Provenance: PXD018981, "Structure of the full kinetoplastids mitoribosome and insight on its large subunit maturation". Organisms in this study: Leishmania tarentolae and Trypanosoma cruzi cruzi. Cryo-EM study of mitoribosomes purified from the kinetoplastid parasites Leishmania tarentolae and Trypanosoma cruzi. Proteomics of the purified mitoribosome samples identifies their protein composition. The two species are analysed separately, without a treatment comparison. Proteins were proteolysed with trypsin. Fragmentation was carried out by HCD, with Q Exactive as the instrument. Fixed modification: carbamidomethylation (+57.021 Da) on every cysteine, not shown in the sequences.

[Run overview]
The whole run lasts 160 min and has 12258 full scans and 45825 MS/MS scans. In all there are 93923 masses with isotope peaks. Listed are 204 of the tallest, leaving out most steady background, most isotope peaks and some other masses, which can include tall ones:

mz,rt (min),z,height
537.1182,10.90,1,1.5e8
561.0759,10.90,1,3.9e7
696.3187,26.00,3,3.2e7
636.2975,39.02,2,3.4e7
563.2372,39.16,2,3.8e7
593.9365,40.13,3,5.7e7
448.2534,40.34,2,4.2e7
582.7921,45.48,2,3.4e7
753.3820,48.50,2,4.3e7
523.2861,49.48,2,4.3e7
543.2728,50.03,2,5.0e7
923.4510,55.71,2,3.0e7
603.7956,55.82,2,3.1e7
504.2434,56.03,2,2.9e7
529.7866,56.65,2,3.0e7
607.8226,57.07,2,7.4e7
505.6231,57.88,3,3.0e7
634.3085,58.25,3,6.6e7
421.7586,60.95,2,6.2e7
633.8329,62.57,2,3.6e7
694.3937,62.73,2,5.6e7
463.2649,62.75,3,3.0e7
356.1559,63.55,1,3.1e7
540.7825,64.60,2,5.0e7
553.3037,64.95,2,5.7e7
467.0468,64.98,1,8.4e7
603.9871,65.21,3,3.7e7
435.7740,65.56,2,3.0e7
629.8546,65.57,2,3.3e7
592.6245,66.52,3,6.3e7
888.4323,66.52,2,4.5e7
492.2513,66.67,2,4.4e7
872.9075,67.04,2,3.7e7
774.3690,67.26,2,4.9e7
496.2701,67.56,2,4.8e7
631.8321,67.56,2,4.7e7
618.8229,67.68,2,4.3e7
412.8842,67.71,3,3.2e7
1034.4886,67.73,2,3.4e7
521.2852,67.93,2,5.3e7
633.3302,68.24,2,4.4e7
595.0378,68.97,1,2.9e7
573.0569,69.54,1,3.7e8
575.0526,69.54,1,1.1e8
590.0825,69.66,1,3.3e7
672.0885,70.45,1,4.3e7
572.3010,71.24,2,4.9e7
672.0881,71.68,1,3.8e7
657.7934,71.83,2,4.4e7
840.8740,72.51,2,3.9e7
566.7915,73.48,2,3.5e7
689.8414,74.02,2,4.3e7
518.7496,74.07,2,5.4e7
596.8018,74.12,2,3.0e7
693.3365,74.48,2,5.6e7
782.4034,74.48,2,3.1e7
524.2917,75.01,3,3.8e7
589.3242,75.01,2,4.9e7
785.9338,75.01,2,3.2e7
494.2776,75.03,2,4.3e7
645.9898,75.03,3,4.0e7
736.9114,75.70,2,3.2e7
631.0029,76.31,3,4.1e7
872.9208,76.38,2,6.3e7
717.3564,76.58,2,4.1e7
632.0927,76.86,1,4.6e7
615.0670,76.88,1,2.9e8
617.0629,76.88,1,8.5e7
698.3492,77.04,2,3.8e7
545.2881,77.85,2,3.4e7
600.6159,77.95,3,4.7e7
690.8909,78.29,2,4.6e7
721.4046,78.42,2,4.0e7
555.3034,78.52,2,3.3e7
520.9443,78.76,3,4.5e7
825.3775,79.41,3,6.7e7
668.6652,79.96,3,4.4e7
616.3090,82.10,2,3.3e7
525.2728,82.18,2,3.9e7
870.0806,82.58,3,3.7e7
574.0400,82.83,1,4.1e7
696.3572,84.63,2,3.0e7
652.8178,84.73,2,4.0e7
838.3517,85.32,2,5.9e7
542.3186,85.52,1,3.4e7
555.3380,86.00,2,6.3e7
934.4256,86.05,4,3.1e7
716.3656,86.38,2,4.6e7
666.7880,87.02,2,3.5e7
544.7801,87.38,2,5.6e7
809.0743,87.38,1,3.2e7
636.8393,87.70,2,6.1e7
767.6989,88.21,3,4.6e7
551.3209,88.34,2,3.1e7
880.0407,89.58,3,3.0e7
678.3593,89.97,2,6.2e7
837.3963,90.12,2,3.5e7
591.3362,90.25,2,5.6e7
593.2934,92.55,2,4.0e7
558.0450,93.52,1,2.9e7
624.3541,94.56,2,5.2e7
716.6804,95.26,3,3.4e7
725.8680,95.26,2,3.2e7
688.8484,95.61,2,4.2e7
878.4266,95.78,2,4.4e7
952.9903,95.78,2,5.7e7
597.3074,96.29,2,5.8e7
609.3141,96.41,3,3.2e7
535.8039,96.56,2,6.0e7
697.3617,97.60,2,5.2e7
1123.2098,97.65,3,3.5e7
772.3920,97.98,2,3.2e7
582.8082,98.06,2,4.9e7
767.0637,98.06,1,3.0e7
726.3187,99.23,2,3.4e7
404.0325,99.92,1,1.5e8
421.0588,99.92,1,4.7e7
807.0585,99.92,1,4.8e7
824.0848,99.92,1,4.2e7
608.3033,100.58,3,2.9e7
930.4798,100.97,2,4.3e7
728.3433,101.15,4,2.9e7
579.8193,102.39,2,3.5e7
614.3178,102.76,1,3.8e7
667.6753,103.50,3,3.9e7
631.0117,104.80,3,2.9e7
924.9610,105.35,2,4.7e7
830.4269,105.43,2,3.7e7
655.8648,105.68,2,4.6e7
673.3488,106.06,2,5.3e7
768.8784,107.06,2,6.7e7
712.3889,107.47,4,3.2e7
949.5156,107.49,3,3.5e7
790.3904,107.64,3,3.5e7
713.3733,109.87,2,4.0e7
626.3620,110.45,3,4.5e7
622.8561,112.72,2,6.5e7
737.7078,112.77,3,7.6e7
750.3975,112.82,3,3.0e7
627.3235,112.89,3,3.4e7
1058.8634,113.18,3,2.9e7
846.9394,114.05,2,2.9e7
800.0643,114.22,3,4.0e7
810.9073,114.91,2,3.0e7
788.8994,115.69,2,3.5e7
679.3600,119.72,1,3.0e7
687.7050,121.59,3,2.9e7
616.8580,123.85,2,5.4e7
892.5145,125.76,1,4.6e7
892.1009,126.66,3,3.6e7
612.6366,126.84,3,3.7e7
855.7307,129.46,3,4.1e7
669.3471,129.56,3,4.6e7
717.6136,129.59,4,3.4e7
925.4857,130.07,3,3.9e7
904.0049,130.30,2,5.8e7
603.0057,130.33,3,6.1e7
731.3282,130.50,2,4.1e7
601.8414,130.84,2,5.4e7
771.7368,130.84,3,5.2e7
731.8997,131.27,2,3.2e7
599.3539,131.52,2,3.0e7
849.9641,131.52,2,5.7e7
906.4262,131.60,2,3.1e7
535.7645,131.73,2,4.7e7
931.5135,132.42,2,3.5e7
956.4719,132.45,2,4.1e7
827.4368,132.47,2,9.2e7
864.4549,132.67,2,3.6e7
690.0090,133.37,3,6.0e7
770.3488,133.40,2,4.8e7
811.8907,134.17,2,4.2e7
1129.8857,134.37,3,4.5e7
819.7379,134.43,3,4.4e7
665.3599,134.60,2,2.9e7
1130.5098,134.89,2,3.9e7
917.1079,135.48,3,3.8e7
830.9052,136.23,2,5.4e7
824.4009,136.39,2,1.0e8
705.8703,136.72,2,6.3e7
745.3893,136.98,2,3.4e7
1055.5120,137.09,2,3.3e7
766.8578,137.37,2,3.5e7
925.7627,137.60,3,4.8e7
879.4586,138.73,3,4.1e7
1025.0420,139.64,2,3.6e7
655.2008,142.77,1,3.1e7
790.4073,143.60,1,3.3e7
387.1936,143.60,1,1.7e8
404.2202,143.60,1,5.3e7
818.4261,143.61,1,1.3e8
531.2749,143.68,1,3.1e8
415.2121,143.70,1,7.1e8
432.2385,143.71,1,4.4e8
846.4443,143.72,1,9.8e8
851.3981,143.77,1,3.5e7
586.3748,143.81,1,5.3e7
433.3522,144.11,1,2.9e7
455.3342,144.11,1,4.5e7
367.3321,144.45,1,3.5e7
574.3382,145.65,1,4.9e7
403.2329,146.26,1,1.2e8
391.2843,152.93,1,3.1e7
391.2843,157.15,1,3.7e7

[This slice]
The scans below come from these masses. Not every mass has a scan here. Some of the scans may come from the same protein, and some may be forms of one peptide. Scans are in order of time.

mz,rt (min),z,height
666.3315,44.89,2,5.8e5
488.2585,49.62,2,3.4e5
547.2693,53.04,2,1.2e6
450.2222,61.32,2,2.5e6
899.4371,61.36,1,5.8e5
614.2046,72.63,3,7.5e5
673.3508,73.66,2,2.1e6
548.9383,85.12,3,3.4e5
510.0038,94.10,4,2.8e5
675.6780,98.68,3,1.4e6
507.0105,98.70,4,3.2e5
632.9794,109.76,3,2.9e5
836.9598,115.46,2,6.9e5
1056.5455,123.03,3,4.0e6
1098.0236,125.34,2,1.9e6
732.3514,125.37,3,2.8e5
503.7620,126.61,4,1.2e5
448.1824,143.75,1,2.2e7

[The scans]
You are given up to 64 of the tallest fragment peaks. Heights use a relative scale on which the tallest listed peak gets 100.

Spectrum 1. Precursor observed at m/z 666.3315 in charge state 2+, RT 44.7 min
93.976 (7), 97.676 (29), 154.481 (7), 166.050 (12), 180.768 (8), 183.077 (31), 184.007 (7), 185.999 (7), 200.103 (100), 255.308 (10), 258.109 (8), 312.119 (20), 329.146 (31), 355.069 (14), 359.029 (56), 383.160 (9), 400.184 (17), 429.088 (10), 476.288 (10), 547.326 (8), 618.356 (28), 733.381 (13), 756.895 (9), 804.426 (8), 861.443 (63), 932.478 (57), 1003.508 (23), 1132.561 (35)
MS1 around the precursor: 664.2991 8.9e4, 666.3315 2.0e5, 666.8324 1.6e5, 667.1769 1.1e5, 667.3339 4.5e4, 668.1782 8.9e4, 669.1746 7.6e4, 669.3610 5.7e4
Sequence: AQEAAGADAATISR
Estimated probability: 99%
Fragment annotation:
b2-NH3: 183.077
b2: 200.103
QE internal: 258.109
b3-NH3: 312.119
b3: 329.146
b4-NH3: 383.160
b4: 400.184
y4: 476.288
y5: 547.326
y6: 618.356
y7: 733.381
y8: 804.426
y9: 861.443
y10: 932.478
y11: 1003.508
y12: 1132.561

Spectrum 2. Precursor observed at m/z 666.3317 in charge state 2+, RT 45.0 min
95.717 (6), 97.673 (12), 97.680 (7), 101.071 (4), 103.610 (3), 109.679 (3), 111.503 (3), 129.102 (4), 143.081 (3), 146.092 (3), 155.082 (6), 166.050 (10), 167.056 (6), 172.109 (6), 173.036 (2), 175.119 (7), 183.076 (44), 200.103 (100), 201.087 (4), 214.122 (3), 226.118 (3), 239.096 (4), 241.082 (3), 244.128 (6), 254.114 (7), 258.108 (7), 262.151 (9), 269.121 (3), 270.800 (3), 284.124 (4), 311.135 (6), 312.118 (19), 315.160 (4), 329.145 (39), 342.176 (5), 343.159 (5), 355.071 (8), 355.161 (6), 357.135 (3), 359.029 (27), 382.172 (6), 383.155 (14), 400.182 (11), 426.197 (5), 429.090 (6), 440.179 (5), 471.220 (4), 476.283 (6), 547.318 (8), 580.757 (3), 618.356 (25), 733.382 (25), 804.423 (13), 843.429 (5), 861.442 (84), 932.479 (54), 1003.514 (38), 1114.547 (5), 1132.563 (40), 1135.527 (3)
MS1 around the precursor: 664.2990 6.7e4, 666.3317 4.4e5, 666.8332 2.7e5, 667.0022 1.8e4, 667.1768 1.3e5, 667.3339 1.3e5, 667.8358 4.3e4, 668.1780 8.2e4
Same precursor as scan 1 and at about the same time. Shared peaks include that scan's y5, y6, y7, y8, y9, y10, y11 and y12.
Sequence: AQEAAGADAATISR
Estimated probability: 99%
Fragment annotation:
Q immonium: 101.071
AA internal: 143.081
a2: 172.109
y1: 175.119
b2-NH3: 183.076
b2: 200.103
EA internal: 201.087
AAT-H2O internal: 226.118
AAT internal: 244.128
QE internal: 258.108
y2: 262.151
b3-H2O: 311.135
b3-NH3: 312.118
b3: 329.145
b4-H2O: 382.172
b4-NH3: 383.155
b4: 400.182
b5: 471.220
y4: 476.283
y5: 547.318
y6: 618.356
y7: 733.382
y8: 804.423
y9-H2O: 843.429
y9: 861.442
y10: 932.479
y11: 1003.514
y12-H2O: 1114.547
y12: 1132.563

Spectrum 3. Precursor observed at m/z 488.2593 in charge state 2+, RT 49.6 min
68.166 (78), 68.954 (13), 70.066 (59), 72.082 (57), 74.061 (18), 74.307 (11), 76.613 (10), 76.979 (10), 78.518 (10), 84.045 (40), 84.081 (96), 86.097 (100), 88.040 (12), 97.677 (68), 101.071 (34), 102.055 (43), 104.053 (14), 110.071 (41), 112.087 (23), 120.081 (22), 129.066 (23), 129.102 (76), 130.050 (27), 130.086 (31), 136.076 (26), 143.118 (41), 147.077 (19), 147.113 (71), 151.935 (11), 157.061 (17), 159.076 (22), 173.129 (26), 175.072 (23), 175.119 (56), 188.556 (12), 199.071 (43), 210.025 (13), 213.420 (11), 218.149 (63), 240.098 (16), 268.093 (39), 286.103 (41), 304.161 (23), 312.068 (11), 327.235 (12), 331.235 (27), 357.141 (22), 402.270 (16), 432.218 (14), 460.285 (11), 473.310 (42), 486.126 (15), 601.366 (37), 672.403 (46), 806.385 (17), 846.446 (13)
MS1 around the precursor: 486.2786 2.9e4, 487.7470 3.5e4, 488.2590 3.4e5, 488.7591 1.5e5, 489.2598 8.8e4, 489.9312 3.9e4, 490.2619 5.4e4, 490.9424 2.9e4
Sequence: (ac)-SSSAQAAIAK
Estimated probability: 99%
Fragment annotation:
Q-NH3 immonium: 84.045
K-NH3 immonium: 84.081
L/I immonium: 86.097
Q immonium: 101.071
a1: 102.055
y1-H2O: 129.102
b1: 130.050
y1-NH3: 130.086
y1: 147.113
b2-H2O: 199.071
y2: 218.149
b3-H2O: 286.103
y3: 331.235
b4-H2O: 357.141
y4: 402.270
y5: 473.310
y6: 601.366
y7: 672.403

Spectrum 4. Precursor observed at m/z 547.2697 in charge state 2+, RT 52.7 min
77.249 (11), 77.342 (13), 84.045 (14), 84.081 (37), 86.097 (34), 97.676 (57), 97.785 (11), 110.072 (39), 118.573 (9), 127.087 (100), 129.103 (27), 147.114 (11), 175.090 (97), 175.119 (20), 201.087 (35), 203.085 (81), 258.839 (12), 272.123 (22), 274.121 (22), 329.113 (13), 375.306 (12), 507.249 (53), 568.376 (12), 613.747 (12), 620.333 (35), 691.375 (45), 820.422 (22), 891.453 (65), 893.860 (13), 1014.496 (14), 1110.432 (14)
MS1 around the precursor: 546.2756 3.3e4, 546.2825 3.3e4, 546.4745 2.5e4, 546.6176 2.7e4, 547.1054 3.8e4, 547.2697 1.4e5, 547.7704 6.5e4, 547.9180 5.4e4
Sequence: AMAEALSSASR
Estimated probability: 99%
Fragment annotation:
E-H2O immonium: 84.045
L/I immonium: 86.097
a2: 175.090
y1: 175.119
AE internal: 201.087
b2: 203.085
AEA internal: 272.123
b3: 274.121
y5: 507.249
y6: 620.333
y7: 691.375
y8: 820.422
y9: 891.453

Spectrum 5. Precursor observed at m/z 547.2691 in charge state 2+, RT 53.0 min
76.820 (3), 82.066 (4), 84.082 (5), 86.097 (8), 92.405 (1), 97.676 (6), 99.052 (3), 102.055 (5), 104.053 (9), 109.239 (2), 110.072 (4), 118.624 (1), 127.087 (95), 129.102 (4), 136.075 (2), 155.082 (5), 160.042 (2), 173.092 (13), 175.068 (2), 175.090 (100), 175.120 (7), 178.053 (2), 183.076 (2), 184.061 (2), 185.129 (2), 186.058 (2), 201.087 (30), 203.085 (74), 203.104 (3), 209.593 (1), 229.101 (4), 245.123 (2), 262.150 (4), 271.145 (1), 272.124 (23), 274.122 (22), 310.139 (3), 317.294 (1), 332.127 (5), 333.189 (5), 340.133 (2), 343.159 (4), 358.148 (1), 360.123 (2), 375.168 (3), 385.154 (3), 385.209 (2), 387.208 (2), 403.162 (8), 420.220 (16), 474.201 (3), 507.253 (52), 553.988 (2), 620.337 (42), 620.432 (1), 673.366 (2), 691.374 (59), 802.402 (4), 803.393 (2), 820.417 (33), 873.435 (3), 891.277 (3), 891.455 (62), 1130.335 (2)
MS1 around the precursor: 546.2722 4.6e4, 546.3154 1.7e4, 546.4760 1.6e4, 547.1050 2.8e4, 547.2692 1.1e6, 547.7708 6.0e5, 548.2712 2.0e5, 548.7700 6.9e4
The same precursor as scan 4 and at about the same time. Recurring here: that scan's b2, b3, y1, y5, y6, y7, y8 and y9.
Sequence: AMAEALSSASR
Estimated probability: 99%
Fragment annotation:
L/I immonium: 86.097
E immonium: 102.055
M immonium: 104.053
AE-CO internal: 173.092
a2: 175.090
y1: 175.120
AE-H2O internal: 183.076
AL internal: 185.129
AE internal: 201.087
b2: 203.085
y2-NH3: 245.123
y2: 262.150
AEA internal: 272.124
b3: 274.122
MAE internal: 332.127
y3: 333.189
a4: 375.168
b4-H2O: 385.154
AEAL internal: 385.209
b4: 403.162
y4: 420.220
b5: 474.201
y5: 507.253
y6: 620.337
y7-H2O: 673.366
y7: 691.374
y8-H2O: 802.402
y8-NH3: 803.393
y8: 820.417
y9: 891.455

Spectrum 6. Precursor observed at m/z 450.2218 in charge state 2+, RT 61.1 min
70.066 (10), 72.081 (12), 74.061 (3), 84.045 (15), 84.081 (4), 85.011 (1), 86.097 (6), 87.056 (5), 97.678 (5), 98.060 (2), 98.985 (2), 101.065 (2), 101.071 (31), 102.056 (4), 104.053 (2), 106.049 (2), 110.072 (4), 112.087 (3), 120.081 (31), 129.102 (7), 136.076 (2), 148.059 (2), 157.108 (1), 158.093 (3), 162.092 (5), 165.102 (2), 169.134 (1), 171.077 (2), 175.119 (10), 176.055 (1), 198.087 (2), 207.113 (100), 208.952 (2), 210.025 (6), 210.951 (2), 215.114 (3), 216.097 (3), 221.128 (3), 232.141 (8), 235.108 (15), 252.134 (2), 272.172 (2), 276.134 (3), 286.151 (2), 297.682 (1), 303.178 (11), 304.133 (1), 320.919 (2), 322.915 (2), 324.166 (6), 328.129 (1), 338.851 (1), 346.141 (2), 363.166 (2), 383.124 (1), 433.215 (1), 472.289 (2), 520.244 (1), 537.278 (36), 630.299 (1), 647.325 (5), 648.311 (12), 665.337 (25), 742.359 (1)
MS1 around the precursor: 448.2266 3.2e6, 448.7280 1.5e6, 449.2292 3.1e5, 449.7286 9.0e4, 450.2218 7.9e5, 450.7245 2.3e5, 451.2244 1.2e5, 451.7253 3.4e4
Sequence: SFQSFAGR
Estimated probability: 99%
Fragment annotation:
Q-NH3 immonium: 84.045
Q immonium: 101.071
R-NH3 immonium: 112.087
F immonium: 120.081
y1-H2O: 157.108
y1-NH3: 158.093
y1: 175.119
QS-H2O internal: 198.087
a2: 207.113
y2-NH3: 215.114
QS internal: 216.097
y2: 232.141
b2: 235.108
FQ internal: 276.134
y3-NH3: 286.151
y3: 303.178
y6-H2O^2: 324.166
b3-NH3: 346.141
b3: 363.166
y5: 537.278
y6-H2O: 647.325
y6-NH3: 648.311
y6: 665.337

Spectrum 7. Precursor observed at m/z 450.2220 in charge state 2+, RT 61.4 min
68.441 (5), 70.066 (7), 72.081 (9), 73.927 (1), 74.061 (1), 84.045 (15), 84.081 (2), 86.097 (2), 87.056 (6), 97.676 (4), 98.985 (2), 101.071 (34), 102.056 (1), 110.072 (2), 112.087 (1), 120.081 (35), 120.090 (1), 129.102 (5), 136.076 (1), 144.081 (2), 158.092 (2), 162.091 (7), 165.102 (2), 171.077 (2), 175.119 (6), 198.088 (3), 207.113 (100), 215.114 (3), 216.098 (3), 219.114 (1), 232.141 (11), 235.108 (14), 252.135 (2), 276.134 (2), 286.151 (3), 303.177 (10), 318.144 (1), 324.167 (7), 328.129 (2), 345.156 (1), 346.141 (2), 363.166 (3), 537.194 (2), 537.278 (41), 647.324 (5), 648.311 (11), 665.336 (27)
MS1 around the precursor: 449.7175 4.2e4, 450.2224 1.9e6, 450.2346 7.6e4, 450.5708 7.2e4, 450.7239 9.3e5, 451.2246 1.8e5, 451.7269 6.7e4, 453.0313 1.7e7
The same precursor as scan 6 and at about the same time. Recurring here: scan 6's b2, b3, y1, y2, y3, y5 and y6.
Sequence: SFQSFAGR
Estimated probability: 99%
Fragment annotation:
Q-NH3 immonium: 84.045
Q immonium: 101.071
R-NH3 immonium: 112.087
F immonium: 120.081
y1-NH3: 158.092
y1: 175.119
QS-H2O internal: 198.088
a2: 207.113
y2-NH3: 215.114
QS internal: 216.098
FA internal: 219.114
y2: 232.141
b2: 235.108
FQ internal: 276.134
y3-NH3: 286.151
y3: 303.177
y6-H2O^2: 324.167
b3-H2O: 345.156
b3-NH3: 346.141
b3: 363.166
y5: 537.278
y6-H2O: 647.324
y6-NH3: 648.311
y6: 665.336

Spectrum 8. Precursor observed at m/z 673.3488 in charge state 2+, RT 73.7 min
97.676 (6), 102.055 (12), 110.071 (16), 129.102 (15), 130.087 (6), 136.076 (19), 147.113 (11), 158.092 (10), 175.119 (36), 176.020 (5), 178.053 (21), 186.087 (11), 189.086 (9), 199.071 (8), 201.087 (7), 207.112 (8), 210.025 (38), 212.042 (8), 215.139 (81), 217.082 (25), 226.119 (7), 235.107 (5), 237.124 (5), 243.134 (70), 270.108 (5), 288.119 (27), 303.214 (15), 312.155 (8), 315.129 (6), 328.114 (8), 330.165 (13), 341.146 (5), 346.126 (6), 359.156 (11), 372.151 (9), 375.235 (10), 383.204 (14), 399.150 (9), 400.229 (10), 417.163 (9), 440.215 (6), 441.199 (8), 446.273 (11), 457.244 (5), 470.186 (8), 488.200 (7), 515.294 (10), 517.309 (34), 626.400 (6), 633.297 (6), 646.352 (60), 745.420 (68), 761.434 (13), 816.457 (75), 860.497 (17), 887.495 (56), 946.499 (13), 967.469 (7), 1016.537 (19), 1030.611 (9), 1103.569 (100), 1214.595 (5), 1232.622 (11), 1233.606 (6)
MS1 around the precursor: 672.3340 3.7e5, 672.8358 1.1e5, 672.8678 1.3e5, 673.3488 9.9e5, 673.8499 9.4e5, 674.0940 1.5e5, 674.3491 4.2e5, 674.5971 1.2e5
Sequence: IESEAAVEAATVR
Estimated probability: 99%
Fragment annotation:
E immonium: 102.055
y1-NH3: 158.092
y1: 175.119
ES-CO internal: 189.086
ES-H2O internal: 199.071
EA internal: 201.087
a2: 215.139
ES internal: 217.082
b2: 243.134
SEA-H2O internal: 270.108
SEA internal: 288.119
b3-H2O: 312.155
ESE-H2O internal: 328.114
b3: 330.165
ESE internal: 346.126
SEAA internal: 359.156
y3: 375.235
ESEA internal: 417.163
b4-H2O: 441.199
y4: 446.273
y5: 517.309
y6: 646.352
y7: 745.420
y8: 816.457
y9: 887.495
y10: 1016.537
y11: 1103.569
y12-H2O: 1214.595
y12: 1232.622

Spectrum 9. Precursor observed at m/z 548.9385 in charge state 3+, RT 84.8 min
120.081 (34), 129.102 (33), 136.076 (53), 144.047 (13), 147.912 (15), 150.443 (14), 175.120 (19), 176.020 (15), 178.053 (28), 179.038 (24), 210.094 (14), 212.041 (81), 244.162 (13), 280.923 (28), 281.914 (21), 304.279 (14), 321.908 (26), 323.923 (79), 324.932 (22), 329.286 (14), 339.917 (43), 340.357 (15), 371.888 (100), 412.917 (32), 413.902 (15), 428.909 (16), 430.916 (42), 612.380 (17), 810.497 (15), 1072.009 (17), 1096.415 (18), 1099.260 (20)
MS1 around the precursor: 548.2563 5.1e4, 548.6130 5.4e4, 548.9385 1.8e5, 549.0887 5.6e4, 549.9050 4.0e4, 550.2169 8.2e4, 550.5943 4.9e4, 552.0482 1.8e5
Sequence: no reliable match

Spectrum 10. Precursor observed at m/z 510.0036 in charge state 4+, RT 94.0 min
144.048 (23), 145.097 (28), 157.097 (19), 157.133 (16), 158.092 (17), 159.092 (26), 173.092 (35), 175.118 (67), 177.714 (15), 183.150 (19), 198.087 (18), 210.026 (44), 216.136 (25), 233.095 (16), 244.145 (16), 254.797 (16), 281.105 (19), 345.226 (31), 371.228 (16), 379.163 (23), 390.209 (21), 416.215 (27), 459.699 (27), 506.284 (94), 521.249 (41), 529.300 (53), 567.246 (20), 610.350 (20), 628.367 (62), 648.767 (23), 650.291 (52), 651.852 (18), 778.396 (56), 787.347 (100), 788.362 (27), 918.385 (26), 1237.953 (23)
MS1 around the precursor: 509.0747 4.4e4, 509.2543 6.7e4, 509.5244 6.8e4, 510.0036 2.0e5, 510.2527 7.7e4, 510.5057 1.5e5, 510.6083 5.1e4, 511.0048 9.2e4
Sequence: ASKELVLYNTMHEMQSR
Estimated probability: 99%
Fragment annotation:
y1-NH3: 158.092
y1: 175.118
TM internal: 233.095
y2-H2O: 244.145
b7^2: 371.228
YNT internal: 379.163
y3: 390.209
b4: 416.215
y7^2: 459.699
y4: 521.249
b5: 529.300
y9^2: 567.246
b6-H2O: 610.350
b6: 628.367
y10^2: 648.767
y5: 650.291
y6: 787.347
y7: 918.385

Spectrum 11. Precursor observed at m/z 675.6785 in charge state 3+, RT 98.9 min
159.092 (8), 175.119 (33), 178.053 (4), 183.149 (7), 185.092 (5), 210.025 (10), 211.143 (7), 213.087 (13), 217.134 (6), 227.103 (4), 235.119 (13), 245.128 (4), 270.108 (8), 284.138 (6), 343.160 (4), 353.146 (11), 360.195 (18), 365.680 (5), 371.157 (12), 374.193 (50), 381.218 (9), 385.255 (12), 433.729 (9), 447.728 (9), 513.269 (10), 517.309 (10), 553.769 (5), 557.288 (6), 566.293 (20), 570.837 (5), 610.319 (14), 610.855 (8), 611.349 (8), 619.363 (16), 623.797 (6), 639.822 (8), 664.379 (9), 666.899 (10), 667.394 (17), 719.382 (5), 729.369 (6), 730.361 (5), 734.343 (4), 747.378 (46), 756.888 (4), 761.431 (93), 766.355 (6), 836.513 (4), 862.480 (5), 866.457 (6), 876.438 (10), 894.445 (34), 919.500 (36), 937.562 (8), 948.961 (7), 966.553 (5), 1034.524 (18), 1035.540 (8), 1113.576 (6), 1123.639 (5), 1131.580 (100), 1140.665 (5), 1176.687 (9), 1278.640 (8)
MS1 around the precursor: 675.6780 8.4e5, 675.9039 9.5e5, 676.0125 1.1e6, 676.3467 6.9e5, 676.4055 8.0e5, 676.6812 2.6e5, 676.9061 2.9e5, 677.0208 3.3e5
Sequence: KGPETPHFPDGTPFTQIR
Estimated probability: 99%
Fragment annotation:
y1: 175.119
PD-CO internal: 185.092
PD internal: 213.087
FP-CO internal: 217.134
PE internal: 227.103
PH internal: 235.119
FP internal: 245.128
PDG internal: 270.108
b7-NH3^2: 365.680
PDGT internal: 371.157
b7^2: 374.193
y6^2: 381.218
b8^2: 447.728
b5: 513.269
y4: 517.309
b10^2: 553.769
y10-H2O^2: 557.288
y10^2: 566.293
b6: 610.319
b12-H2O^2: 623.797
y11^2: 639.822
y5: 664.379
a7: 719.382
b7-H2O: 729.369
b7-NH3: 730.361
b7: 747.378
y13^2: 756.888
y6: 761.431
y7: 862.480
a8: 866.457
b8-H2O: 876.438
b8: 894.445
y8: 919.500
y17^2: 948.961
y9: 1034.524
y10-H2O: 1113.576
y10: 1131.580
y11: 1278.640

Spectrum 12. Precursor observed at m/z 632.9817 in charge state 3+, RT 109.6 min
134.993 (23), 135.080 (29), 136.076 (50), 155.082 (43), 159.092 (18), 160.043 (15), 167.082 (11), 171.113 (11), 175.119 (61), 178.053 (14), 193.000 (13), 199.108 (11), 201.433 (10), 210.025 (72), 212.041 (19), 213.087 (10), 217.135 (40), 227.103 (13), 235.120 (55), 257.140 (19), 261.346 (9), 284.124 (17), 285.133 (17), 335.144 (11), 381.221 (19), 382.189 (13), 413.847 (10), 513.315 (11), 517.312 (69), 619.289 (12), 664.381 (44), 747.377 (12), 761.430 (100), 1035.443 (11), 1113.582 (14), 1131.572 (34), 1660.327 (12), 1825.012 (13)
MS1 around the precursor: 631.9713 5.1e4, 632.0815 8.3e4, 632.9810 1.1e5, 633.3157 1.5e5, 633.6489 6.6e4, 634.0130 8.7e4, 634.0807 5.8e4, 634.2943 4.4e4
Compared with scan 11, this peptide measures about 128.09 Da lighter. Recurring here: that scan's y1, y4, y5, y6, y6^2 and y10. Shifted by that mass: that scan's b7 to 619.289 (b6 here).
Sequence: GPETPHFPDGTPFTQIR
Estimated probability: 99%
Fragment annotation:
b2: 155.082
TP-CO internal: 171.113
y1: 175.119
TP internal: 199.108
PD internal: 213.087
PE internal: 227.103
PH internal: 235.120
HF-CO internal: 257.140
b3: 284.124
HF internal: 285.133
y6^2: 381.221
PHF internal: 382.189
y4: 517.312
b6: 619.289
y5: 664.381
y6: 761.430
b10: 1035.443
y10-H2O: 1113.582
y10: 1131.572

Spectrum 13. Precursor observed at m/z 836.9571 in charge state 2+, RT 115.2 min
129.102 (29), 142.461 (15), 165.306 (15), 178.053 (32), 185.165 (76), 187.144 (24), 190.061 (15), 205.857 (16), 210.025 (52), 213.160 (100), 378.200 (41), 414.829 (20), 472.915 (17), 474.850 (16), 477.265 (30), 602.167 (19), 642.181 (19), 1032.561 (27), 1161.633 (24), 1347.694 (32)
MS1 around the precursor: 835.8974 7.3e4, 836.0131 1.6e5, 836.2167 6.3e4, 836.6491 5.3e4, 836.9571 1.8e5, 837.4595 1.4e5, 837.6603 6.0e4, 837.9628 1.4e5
Sequence: VLLDAESNGLAIVSSGK
Estimated probability: 90%
Fragment annotation:
y1-H2O: 129.102
a2: 185.165
b2: 213.160
y4: 378.200
y5: 477.265
y11: 1032.561
y12: 1161.633
y14: 1347.694

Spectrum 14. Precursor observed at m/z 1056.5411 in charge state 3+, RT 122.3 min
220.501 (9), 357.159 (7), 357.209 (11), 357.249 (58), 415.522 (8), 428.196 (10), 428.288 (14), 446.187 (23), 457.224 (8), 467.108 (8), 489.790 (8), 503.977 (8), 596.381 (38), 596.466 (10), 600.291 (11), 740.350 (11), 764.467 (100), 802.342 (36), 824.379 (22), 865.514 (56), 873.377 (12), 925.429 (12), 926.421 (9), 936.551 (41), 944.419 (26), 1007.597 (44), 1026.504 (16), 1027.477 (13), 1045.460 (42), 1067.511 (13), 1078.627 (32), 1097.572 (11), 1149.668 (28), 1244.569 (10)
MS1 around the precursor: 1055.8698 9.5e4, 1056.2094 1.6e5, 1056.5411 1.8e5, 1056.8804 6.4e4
Sequence: no confident match

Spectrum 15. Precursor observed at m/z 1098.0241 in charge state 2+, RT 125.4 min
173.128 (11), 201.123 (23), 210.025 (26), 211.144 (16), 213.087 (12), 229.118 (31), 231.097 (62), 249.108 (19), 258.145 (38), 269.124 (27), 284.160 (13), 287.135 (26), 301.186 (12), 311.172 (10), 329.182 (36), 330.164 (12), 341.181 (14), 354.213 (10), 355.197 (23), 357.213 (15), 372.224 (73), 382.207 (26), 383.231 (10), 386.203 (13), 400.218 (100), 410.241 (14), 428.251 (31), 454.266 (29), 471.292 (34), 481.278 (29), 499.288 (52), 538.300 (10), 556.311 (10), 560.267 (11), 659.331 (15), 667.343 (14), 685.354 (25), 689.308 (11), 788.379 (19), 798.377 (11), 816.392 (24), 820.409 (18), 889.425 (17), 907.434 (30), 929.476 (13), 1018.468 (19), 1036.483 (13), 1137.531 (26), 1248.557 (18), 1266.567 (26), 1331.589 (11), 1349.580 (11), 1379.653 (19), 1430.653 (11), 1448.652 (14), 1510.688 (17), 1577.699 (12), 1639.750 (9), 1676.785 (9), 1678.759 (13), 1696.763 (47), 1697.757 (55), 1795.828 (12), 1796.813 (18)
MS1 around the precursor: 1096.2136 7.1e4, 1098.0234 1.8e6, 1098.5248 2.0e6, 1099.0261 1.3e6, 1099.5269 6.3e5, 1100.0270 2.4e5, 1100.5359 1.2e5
Sequence: AASGLVGEMLETESGKDATVET
Estimated probability: 99%
Fragment annotation:
TV-CO internal: 173.128
TV internal: 201.123
VE internal: 229.118
y2-H2O: 231.097
y2: 249.108
SGL internal: 258.145
b4-H2O: 269.124
b4: 287.135
ASGL internal: 329.182
y3-H2O: 330.164
SGLV internal: 357.213
a5: 372.224
b5-H2O: 382.207
b5: 400.218
a6: 471.292
b6-H2O: 481.278
b6: 499.288
b7-H2O: 538.300
b7: 556.311
y11-H2O^2: 560.267
b8-H2O: 667.343
b8: 685.354
b9-H2O: 798.377
b9: 816.392
y8: 820.409
y9-H2O: 889.425
y9: 907.434
b10: 929.476
y10-H2O: 1018.468
y10: 1036.483
y11: 1137.531
y12-H2O: 1248.557
y12: 1266.567
y13: 1379.653
y14: 1510.688
y15: 1639.750
y16-H2O: 1678.759
y16: 1696.763
y16 iso1: 1697.757
y17: 1795.828

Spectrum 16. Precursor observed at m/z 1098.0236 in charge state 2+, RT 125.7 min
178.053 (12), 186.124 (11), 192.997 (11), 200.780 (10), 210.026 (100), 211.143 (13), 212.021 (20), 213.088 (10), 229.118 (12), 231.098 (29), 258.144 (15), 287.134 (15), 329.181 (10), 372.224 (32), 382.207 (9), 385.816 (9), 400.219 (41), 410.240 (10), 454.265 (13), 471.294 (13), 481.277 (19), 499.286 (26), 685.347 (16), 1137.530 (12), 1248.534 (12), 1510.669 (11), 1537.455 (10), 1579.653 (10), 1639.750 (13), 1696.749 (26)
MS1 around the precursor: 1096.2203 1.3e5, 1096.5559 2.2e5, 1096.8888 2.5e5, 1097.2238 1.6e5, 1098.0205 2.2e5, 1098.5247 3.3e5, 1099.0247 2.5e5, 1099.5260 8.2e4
Same precursor as scan 15 and at about the same time. The peaks in common include scan 15's b4, b5, b6, b8, y11, y14, y15 and y16.
Sequence: AASGLVGEMLETESGKDATVET
Estimated probability: 90%
Fragment annotation:
GK internal: 186.124
VE internal: 229.118
y2-H2O: 231.098
SGL internal: 258.144
b4: 287.134
ASGL internal: 329.181
a5: 372.224
b5-H2O: 382.207
b5: 400.219
a6: 471.294
b6-H2O: 481.277
b6: 499.286
b8: 685.347
y11: 1137.530
y12-H2O: 1248.534
y14: 1510.669
y15: 1639.750
y16: 1696.749

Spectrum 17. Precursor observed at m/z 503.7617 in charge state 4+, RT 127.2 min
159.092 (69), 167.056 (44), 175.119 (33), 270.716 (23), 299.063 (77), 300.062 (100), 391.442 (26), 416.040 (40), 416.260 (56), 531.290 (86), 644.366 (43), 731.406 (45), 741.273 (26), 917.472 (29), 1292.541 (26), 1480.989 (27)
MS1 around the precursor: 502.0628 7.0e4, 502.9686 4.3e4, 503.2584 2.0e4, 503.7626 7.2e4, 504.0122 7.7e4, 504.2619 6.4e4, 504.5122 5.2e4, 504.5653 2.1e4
Sequence: RKPWFDHQWSLDLQR
Estimated probability: 90%
Fragment annotation:
W immonium: 159.092
y1: 175.119
y3: 416.260
y4: 531.290
y5: 644.366
y6: 731.406
y7: 917.472

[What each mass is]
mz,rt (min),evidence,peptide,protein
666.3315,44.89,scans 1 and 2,AQEAAGADAATISR,Uncharacterized protein (A0A640KX01)
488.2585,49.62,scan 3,(ac)-SSSAQAAIAK,Uncharacterized protein (A0A640KX01)
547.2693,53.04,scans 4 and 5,AMAEALSSASR,Major vault protein (A0A640KVT9)
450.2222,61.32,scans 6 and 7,SFQSFAGR,Uncharacterized protein (A0A640KQT1)
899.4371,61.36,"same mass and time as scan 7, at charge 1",SFQSFAGR,Uncharacterized protein (A0A640KQT1)
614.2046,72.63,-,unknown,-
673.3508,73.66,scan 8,IESEAAVEAATVR,Major vault protein (A0A640KVT9)
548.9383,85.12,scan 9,unknown,-
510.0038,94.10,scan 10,ASKELVLYNTMHEMQSR,Major vault protein (A0A640KVT9)
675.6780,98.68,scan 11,KGPETPHFPDGTPFTQIR,Uncharacterized protein (A0A640KQT1)
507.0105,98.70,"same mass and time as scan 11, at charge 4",KGPETPHFPDGTPFTQIR,Uncharacterized protein (A0A640KQT1)
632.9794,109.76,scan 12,GPETPHFPDGTPFTQIR,Uncharacterized protein (A0A640KQT1)
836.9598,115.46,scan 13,VLLDAESNGLAIVSSGK,Major vault protein (A0A640KVT9)
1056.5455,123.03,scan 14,unknown,-
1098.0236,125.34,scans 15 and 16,AASGLVGEMLETESGKDATVET,Major vault protein (A0A640KVT9)
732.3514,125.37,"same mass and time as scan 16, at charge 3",AASGLVGEMLETESGKDATVET,Major vault protein (A0A640KVT9)
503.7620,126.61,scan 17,RKPWFDHQWSLDLQR,Uncharacterized protein (A0A640KQT1)
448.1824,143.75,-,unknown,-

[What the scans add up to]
- Scans 1, 2 and 3: 2 peptides of Uncharacterized protein (LtaPh_3330400, A0A640KX01). These scans cover residues 2-11 and 53-66 of its 152 residues.
- Scans 4, 5, 8, 10, 13, 15 and 16: 5 peptides of Major vault protein (LtaPh_3618500, A0A640KVT9). These scans cover residues 729-745, 748-788 and 868-889 of its 889 residues.
- Scans 6, 7, 11, 12 and 17: 4 peptides of Uncharacterized protein (LtaPh_3205800, A0A640KQT1). These scans cover residues 79-93 and 96-121 of its 145 residues.